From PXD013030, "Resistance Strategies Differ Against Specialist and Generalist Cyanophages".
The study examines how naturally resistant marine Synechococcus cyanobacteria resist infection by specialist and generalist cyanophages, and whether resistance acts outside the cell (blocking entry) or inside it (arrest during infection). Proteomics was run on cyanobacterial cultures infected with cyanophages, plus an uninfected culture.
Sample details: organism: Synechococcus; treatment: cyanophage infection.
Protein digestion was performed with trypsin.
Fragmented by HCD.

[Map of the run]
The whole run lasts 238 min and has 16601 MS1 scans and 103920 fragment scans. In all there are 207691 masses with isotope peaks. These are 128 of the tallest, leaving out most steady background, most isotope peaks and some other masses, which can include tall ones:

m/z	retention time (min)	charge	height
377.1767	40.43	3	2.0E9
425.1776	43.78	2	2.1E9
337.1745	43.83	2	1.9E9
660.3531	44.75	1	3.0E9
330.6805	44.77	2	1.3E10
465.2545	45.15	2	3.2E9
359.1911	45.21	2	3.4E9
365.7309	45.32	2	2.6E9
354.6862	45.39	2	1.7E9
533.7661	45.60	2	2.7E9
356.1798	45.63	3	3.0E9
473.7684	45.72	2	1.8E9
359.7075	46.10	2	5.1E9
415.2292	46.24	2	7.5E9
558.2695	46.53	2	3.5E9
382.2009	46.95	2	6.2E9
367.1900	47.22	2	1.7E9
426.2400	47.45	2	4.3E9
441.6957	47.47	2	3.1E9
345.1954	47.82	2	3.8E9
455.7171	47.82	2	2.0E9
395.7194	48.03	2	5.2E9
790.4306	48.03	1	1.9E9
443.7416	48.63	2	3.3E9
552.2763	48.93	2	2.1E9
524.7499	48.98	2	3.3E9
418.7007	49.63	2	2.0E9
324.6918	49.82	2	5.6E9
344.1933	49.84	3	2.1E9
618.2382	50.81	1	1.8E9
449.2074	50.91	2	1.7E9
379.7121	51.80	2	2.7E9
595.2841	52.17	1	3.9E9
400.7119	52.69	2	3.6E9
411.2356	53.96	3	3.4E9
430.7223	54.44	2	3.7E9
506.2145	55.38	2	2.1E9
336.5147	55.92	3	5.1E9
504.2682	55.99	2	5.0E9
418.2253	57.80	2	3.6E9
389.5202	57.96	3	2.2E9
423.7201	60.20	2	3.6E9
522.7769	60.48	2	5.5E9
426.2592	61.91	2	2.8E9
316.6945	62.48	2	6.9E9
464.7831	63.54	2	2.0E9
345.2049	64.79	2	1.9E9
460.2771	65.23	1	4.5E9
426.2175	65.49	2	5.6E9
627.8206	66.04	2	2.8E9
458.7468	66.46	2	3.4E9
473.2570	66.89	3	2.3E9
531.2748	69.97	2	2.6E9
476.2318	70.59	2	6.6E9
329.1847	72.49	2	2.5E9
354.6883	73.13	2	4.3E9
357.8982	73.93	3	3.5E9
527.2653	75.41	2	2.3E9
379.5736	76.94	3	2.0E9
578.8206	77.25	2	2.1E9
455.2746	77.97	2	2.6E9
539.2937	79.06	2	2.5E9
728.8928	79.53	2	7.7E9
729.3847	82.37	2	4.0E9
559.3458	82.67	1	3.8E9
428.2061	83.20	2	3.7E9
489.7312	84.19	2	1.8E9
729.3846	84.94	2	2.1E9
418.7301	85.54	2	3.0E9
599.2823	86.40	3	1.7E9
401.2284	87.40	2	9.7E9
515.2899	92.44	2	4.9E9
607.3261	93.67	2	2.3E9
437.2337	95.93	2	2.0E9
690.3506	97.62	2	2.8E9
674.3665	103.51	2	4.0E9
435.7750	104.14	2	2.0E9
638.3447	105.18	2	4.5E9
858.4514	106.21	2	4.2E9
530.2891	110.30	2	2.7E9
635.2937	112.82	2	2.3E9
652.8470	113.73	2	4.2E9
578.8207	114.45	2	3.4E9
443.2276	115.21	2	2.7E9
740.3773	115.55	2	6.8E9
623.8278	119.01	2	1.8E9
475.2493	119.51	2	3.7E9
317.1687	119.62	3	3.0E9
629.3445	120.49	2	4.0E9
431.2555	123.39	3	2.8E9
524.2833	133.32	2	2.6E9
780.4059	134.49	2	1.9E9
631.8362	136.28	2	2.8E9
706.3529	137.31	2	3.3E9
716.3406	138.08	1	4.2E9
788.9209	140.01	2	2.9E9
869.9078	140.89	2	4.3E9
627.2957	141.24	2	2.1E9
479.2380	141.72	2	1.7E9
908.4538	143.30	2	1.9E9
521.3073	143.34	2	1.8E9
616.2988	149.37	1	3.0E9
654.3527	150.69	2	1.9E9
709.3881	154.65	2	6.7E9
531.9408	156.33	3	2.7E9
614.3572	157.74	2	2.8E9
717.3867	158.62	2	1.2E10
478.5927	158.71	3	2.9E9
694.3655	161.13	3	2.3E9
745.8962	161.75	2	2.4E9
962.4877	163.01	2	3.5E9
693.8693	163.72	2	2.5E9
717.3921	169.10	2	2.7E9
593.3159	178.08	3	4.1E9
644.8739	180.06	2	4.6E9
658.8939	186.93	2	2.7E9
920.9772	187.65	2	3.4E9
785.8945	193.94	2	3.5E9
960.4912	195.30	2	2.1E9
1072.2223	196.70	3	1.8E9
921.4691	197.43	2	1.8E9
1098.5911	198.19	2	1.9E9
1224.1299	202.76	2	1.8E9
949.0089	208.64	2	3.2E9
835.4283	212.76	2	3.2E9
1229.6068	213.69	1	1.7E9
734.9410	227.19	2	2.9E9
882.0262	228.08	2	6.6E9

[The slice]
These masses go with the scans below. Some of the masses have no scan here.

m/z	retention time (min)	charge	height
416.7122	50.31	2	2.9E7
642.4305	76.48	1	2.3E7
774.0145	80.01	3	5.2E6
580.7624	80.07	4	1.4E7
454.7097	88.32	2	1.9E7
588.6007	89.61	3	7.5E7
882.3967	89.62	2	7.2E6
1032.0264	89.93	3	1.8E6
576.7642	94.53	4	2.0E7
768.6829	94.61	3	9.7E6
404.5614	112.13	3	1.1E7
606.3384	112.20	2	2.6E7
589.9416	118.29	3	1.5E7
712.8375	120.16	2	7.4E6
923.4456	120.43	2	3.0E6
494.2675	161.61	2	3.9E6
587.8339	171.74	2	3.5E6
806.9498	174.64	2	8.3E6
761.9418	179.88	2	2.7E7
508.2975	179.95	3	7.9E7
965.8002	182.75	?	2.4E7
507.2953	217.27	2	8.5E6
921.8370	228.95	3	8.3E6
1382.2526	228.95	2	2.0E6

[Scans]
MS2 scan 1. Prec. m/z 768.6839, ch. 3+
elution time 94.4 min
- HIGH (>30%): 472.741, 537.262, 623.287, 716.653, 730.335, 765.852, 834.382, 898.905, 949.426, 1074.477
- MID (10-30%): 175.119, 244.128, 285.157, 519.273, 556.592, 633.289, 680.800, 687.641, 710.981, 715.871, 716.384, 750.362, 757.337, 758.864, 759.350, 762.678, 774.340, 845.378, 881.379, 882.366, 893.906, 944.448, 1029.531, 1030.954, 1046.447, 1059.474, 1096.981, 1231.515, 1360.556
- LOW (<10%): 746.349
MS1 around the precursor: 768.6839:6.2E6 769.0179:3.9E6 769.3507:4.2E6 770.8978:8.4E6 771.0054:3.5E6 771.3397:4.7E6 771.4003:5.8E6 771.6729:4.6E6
Interpreted peaks:
y1+: 175.119
y5+: 519.273
y9++: 472.741
y10++: 537.262
y12++: 623.287
y13++: 680.800
y14++: 730.335
y15++: 765.852
y16++: 834.382
y17++: 898.905
y18++: 949.426
y19++: 1030.954
y19+++: 687.641
y20++: 1074.477
y20+++: 716.653
b3+: 244.128
b7+: 774.340
b8+: 845.378
b9+: 944.448
b10+: 1059.474
b12+: 1231.515
b13+: 1360.556
y15-NH3++: 757.337
a7+: 746.349
prec-H2O+++: 762.678
Proposed peptide: GVSYTEHAVDGDEPGRDAMAAR
Confidence in the match: very strong

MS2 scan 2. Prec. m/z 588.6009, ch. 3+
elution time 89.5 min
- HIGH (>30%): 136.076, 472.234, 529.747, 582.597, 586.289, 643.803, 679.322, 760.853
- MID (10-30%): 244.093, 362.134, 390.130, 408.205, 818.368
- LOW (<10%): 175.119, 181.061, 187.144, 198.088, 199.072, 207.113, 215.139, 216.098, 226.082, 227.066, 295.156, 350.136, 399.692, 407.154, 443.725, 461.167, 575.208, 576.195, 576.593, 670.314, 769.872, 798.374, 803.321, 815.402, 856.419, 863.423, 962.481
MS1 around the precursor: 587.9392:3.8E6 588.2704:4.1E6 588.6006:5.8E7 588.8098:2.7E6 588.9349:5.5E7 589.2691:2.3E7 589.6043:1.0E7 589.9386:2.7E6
Interpreted peaks:
y1+: 175.119
y4++: 295.156
y6+: 815.402
y6++: 408.205
y7++: 443.725
y8++: 472.234
y9++: 529.747
y10++: 586.289
y11++: 643.803
y12++: 679.322
y13++: 760.853
y14++: 818.368
b2+: 244.093
b3+: 407.154
y6-NH3+: 798.374
y6-NH3++: 399.692
y12-H2O++: 670.314
b2-H2O+: 226.082
b2-NH3+: 227.066
b3-NH3+: 390.130
b4-NH3+: 461.167
b5-H2O+: 575.208
b5-NH3+: 576.195
b7-H2O+: 803.321
a2+: 216.098
prec-H2O+++: 582.597
internal-DYA: 350.136
Imm-Y: 136.076
Proposed peptide: QDYADIDGAPEERER
Confidence in the match: very strong

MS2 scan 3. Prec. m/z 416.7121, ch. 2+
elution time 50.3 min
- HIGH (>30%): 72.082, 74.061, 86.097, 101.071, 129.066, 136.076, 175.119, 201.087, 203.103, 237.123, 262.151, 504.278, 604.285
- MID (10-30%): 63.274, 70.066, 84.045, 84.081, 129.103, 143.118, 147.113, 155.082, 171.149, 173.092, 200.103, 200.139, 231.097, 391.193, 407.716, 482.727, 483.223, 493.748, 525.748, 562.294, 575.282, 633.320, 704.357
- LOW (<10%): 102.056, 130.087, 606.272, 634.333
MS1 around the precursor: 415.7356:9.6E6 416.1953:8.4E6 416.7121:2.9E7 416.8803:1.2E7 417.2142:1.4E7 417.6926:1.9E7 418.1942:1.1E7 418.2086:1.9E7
Interpreted peaks:
y1+: 175.119
y2+: 262.151
y3+: 391.193
y4+: 504.278
y5+: 633.320
y6+: 704.357
b2+: 129.066
b3+: 200.103
a2+: 101.071
Imm-E-H2O: 84.045
Imm-L/I: 86.097
Imm-E: 102.056
Proposed peptide: GAAEIESR
Confidence in the match: very strong

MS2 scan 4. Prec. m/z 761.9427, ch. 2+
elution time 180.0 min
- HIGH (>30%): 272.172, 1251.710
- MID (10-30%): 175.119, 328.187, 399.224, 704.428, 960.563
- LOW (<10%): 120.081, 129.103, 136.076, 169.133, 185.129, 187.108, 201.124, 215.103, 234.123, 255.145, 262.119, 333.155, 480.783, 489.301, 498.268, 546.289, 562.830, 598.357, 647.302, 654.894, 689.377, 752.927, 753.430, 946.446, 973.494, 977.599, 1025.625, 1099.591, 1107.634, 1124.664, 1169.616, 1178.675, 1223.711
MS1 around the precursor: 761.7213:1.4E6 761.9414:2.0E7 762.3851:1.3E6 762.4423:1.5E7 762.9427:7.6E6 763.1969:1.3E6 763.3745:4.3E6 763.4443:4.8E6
Interpreted peaks:
y1+: 175.119
y2+: 272.172
y4+: 498.268
y8++: 489.301
y9+: 1124.664
y9++: 562.830
y10++: 598.357
y11++: 654.894
y12++: 704.428
b2+: 215.103
b3+: 328.187
b4+: 399.224
b5+: 546.289
b11+: 1251.710
y2-NH3+: 255.145
y8-NH3+: 960.563
y8-NH3++: 480.783
y9-NH3+: 1107.634
y10-NH3+: 1178.675
a2+: 187.108
a11+: 1223.711
prec-NH3++: 753.430
internal-IA: 185.129
Imm-F: 120.081
Proposed peptide: DVIAFPLLRPEPR
Confidence in the match: very strong

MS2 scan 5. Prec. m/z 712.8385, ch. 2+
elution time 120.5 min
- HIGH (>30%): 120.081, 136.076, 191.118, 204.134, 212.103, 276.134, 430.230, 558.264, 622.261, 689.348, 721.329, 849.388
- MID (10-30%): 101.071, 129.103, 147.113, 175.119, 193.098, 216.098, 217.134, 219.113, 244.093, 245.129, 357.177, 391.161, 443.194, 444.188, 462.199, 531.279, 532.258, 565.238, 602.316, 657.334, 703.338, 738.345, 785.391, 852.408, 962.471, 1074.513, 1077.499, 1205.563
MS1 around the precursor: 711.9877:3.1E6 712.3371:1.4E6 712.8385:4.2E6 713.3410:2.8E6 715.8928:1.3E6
Interpreted peaks:
y1+: 175.119
y5+: 565.238
y6+: 622.261
y7+: 721.329
y8+: 849.388
y9+: 962.471
y10+: 1077.499
y12+: 1205.563
b2+: 219.113
b3+: 276.134
b5+: 462.199
b7+: 703.338
y6-CH4SO+: 558.264
y7-CH4SO+: 657.334
y8-CH4SO+: 785.391
b5-H2O+: 444.188
a2+: 191.118
internal-GAD: 244.093
internal-DLQ: 357.177
internal-FGAD: 391.161
Imm-Q: 101.071
Imm-F: 120.081
Proposed peptide: AFGADLQVGGEM[+15.9949]GR with an M+1 precursor
Confidence in the match: very strong

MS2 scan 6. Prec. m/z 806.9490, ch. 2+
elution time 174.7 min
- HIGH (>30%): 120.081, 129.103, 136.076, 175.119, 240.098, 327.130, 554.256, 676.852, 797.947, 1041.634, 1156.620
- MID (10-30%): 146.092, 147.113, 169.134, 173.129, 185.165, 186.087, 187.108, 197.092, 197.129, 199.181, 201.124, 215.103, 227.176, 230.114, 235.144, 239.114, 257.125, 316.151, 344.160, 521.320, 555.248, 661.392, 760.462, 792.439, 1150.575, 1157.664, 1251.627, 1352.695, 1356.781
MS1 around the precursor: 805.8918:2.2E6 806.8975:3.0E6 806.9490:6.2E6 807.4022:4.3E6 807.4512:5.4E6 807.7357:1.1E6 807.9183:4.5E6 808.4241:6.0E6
Interpreted peaks:
y1+: 147.113
y7+: 661.392
y8+: 760.462
y11+: 1041.634
y11++: 521.320
y14+: 1356.781
b2+: 257.125
b3+: 344.160
y1-H2O+: 129.103
y2-NH3+: 201.124
b2-H2O+: 239.114
b2-NH3+: 240.098
b3-NH3+: 327.130
b5-H2O+: 554.256
b5-NH3+: 555.248
prec-H2O++: 797.947
internal-VS: 187.108
internal-SLD: 316.151
Proposed peptide: QQSLDPALVSALATAK
Confidence in the match: strong

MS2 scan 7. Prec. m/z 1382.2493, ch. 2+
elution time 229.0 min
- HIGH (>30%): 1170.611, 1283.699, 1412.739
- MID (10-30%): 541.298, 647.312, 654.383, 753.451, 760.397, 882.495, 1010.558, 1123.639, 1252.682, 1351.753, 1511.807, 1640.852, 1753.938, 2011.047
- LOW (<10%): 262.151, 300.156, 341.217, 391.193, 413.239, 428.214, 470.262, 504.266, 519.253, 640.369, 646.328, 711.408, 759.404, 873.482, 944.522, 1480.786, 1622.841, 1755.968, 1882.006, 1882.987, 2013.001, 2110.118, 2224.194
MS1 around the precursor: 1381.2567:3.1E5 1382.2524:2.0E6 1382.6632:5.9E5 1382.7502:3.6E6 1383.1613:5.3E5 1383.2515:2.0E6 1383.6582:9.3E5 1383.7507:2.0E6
Interpreted peaks:
y2+: 262.151
y3+: 391.193
y4+: 519.253
y5+: 647.312
y6+: 760.397
y7+: 873.482
y8+: 944.522
y10+: 1170.611
y11+: 1283.699
y12+: 1412.739
y13+: 1511.807
y14+: 1640.852
y15+: 1753.938
y16+: 1882.006
y17+: 2011.047
y18+: 2110.118
b3+: 300.156
b4+: 413.239
b5+: 470.262
b6+: 541.298
b7+: 654.383
b8+: 753.451
b9+: 882.495
b10+: 1010.558
b11+: 1123.639
b12+: 1252.682
b13+: 1351.753
b14+: 1480.786
y14-H2O+: 1622.841
internal-GALV: 341.217
Proposed peptide: DALIGALVEQLEVELPEALIQQESR
Confidence in the match: very strong

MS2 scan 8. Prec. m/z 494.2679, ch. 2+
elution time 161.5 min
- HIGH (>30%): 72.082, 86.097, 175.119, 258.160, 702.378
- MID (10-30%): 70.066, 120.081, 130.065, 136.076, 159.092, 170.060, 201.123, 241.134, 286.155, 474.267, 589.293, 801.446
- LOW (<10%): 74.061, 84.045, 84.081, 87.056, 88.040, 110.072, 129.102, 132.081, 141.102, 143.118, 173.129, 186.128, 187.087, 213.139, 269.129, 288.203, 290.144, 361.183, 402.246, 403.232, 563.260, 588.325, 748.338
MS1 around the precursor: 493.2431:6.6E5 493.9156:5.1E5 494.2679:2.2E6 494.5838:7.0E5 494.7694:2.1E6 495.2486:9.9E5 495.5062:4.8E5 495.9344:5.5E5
Interpreted peaks:
y1+: 175.119
y2+: 290.144
y3+: 361.183
y4+: 474.267
y5+: 589.293
y6+: 702.378
y7+: 801.446
b2+: 286.155
a2+: 258.160
Imm-V: 72.082
Imm-L/I: 86.097
Imm-D: 88.040
Imm-W: 159.092
Proposed peptide: WVLDLADR
Confidence in the match: very strong

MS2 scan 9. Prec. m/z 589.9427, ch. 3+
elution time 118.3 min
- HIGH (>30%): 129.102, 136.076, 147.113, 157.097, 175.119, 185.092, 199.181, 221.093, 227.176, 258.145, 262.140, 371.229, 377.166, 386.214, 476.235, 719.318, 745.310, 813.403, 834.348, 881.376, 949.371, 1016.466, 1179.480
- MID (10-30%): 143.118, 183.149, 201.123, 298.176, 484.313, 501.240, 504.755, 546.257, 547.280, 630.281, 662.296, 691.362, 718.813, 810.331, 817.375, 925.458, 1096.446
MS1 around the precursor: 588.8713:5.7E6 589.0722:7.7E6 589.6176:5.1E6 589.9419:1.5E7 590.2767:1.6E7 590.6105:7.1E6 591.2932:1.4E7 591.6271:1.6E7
Interpreted peaks:
y1+: 147.113
y2+: 262.140
y3+: 377.166
y4+: 476.235
y6+: 662.296
y7+: 719.318
y8+: 834.348
y9+: 949.371
y10+: 1096.446
b2+: 227.176
y1-H2O+: 129.102
y11-H2O+: 1179.480
a2+: 199.181
Proposed peptide: IIGVM[+57.0215]TFDDGGEVDDK
Confidence in the match: very weak

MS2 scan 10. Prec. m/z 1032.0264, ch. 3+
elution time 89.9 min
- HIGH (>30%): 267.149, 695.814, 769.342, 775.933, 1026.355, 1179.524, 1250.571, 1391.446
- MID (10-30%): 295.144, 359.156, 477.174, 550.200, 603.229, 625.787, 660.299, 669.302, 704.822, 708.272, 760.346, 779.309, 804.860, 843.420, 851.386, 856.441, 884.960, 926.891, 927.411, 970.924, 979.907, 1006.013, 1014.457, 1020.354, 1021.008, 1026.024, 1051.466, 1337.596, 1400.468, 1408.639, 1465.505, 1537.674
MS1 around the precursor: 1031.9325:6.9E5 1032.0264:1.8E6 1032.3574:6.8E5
Interpreted peaks: no assignments
Proposed peptide: none found

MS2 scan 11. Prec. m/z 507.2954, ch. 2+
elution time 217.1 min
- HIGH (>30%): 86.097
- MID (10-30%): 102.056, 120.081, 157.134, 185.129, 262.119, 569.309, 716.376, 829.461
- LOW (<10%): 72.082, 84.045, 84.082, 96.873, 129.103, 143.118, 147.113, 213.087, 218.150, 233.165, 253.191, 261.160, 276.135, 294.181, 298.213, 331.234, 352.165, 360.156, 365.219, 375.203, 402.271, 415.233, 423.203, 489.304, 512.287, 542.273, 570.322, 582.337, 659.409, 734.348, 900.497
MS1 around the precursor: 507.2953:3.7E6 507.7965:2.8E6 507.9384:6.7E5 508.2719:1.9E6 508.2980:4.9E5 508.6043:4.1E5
Interpreted peaks:
y1+: 147.113
y2+: 294.181
y3+: 365.219
y4+: 512.287
y5+: 569.309
y6+: 716.376
y7+: 829.461
y7++: 415.233
y8+: 900.497
b2+: 185.129
b3+: 298.213
y1-H2O+: 129.103
a2+: 157.134
internal-IF-CO: 233.165
internal-IF: 261.160
internal-GFA: 276.135
internal-FGF: 352.165
internal-FGFA: 423.203
Imm-K-NH3: 84.082
Imm-L/I: 86.097
Imm-F: 120.081
Proposed peptide: LAIFGFAFK
Confidence in the match: very strong
Further peaks fit a co-eluting peptide: FNIPDFEGLSALAK (3+, m/z 507.94): y2+ 218.150, b2+ 262.119, y3+ 331.234, b3+ 375.203, y4+ 402.271, y5+ 489.304, y7+ 659.409, b6+ 734.348

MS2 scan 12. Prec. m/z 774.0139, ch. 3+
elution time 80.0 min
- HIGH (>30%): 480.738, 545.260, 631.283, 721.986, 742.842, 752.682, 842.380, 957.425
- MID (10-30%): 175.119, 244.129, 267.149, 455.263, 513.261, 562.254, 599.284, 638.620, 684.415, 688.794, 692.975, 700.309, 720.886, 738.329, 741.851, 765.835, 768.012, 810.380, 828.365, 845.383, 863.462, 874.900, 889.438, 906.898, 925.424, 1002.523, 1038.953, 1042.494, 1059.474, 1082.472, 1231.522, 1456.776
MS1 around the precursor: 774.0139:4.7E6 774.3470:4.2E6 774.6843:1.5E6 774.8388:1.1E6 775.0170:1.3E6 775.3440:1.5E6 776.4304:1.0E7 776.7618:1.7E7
Relative to scan 1, the neutral mass is about 15.99 Da heavier. The peaks in common include scan 1's b3+, b8+, b10+, b12+ and y1+. Moved by the same mass, divided by the ion's charge: scan 1's y9++ to 480.738, y10++ to 545.260, y12++ to 631.283, y13++ to 688.794, y14++ to 738.329.
Interpreted peaks:
y1+: 175.119
y9++: 480.738
y10++: 545.260
y12++: 631.283
y13++: 688.794
y14++: 738.329
y16++: 842.380
y17++: 906.898
y18++: 957.425
y19++: 1038.953
y19+++: 692.975
y20++: 1082.472
y20+++: 721.986
b3+: 244.129
b8+: 845.383
b10+: 1059.474
b12+: 1231.522
y10-CH4SO++: 513.261
y12-CH4SO++: 599.284
y16-CH4SO++: 810.380
y17-CH4SO++: 874.900
y18-CH4SO++: 925.424
prec-CH4SO+++: 752.682
prec-H2O+++: 768.012
Proposed peptide: GVSYTEHAVDGDEPGRDAM[+15.9949]AAR
Confidence in the match: very strong

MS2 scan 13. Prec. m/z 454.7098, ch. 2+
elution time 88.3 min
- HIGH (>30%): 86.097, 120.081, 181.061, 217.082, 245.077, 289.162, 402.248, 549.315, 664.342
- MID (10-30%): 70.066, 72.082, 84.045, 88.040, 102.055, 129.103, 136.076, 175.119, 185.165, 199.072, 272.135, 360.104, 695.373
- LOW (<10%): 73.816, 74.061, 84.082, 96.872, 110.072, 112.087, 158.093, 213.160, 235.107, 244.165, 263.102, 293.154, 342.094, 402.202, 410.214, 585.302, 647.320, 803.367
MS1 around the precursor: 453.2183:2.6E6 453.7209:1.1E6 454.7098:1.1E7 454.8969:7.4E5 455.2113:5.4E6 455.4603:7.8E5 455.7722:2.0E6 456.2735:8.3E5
Interpreted peaks:
y1+: 175.119
y2+: 289.162
y3+: 402.248
y4+: 549.315
y5+: 664.342
b2+: 245.077
b3+: 360.104
y1-NH3+: 158.093
y2-NH3+: 272.135
y5-NH3+: 647.320
b3-H2O+: 342.094
a1+: 88.040
a2+: 217.082
internal-DF-CO: 235.107
internal-DF: 263.102
Imm-E-H2O: 84.045
Imm-L/I: 86.097
Imm-E: 102.055
Imm-R-NH3: 112.087
Imm-F: 120.081
Proposed peptide: DEDFINR
Confidence in the match: very strong

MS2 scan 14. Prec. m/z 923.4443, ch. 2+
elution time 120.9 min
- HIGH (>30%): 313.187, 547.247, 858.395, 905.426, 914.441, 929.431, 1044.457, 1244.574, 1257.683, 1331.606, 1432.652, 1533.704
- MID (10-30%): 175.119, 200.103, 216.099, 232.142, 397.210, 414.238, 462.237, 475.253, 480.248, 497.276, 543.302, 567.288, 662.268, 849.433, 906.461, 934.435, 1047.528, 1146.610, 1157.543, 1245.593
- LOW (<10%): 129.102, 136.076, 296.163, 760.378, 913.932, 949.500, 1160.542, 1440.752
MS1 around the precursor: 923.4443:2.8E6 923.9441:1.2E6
Interpreted peaks:
y1+: 175.119
y2+: 232.142
y5+: 547.247
y6+: 662.268
y8+: 858.395
y9+: 929.431
y10+: 1044.457
y11+: 1157.543
y12+: 1244.574
y13+: 1331.606
y14+: 1432.652
y15+: 1533.704
b2+: 200.103
b3+: 313.187
b4+: 414.238
b3-NH3+: 296.163
b4-NH3+: 397.210
b5-H2O+: 497.276
prec-H2O++: 914.441
Proposed peptide: QALTTSSLDAPVN[+0.9840]GEEGR
Confidence in the match: very strong

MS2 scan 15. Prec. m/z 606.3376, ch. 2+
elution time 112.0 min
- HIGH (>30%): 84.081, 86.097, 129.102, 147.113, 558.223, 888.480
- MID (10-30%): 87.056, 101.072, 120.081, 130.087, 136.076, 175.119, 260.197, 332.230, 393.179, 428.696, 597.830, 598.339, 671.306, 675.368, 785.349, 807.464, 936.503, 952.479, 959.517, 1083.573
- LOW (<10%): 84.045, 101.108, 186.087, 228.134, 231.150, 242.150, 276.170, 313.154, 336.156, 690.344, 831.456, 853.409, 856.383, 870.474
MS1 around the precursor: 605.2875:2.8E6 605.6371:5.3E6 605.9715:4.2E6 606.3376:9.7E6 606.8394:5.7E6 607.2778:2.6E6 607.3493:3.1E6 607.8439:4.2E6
Interpreted peaks:
y1+: 147.113
y2+: 260.197
y7+: 807.464
y8+: 936.503
y9+: 1083.573
b2+: 276.170
b6+: 690.344
b7+: 853.409
b8+: 952.479
y1-H2O+: 129.102
y1-NH3+: 130.087
a1+: 101.108
Imm-E-H2O: 84.045
Imm-K-NH3: 84.081
Imm-L/I: 86.097
Imm-F: 120.081
Imm-Y: 136.076
Proposed peptide: KFEGEVYVLK
Confidence in the match: very strong

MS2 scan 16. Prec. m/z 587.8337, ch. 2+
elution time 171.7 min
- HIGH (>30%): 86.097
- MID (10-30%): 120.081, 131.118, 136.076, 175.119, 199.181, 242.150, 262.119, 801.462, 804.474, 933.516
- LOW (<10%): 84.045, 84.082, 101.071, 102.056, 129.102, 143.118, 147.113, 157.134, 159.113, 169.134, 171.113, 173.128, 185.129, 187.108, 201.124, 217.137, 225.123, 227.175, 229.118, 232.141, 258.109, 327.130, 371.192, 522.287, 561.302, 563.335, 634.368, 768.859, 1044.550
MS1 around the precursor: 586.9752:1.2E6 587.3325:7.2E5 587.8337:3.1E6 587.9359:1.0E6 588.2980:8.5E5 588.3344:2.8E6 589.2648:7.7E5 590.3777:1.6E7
Interpreted peaks:
y1+: 175.119
y4+: 563.335
y5+: 634.368
y7+: 804.474
y8+: 933.516
b2+: 242.150
b3+: 371.192
y9-NH3+: 1044.550
y9-H2O++: 522.287
b2-NH3+: 225.123
internal-GL-CO: 143.118
internal-LA-CO: 157.134
internal-GL: 171.113
internal-LA: 185.129
internal-QE: 258.109
Imm-E-H2O: 84.045
Imm-L/I: 86.097
Imm-Q: 101.071
Imm-E: 102.056
Imm-F: 120.081
Proposed peptide: LQEGLAQLFR
Confidence in the match: very strong

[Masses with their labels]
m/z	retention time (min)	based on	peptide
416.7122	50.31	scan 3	GAAEIESR
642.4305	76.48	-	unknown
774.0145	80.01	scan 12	GVSYTEHAVDGDEPGRDAM[+15.9949]AAR
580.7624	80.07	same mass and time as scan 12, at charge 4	GVSYTEHAVDGDEPGRDAM[+15.9949]AAR
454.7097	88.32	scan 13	DEDFINR
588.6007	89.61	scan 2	QDYADIDGAPEERER
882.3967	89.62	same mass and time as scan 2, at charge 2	QDYADIDGAPEERER
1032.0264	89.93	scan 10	unknown
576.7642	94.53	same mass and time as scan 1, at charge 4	GVSYTEHAVDGDEPGRDAMAAR
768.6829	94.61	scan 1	GVSYTEHAVDGDEPGRDAMAAR
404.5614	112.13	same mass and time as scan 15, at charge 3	KFEGEVYVLK
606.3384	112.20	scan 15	KFEGEVYVLK
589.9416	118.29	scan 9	IIGVM[+57.0215]TFDDGGEVDDK (only a guess)
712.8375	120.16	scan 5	AFGADLQVGGEM[+15.9949]GR with an M+1 precursor
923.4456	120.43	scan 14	QALTTSSLDAPVN[+0.9840]GEEGR
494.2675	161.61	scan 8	WVLDLADR
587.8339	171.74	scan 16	LQEGLAQLFR
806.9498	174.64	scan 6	QQSLDPALVSALATAK
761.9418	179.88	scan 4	DVIAFPLLRPEPR
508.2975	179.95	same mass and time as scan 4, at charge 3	DVIAFPLLRPEPR
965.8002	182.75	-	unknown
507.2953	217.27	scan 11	LAIFGFAFK
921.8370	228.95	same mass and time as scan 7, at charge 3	DALIGALVEQLEVELPEALIQQESR
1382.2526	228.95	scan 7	DALIGALVEQLEVELPEALIQQESR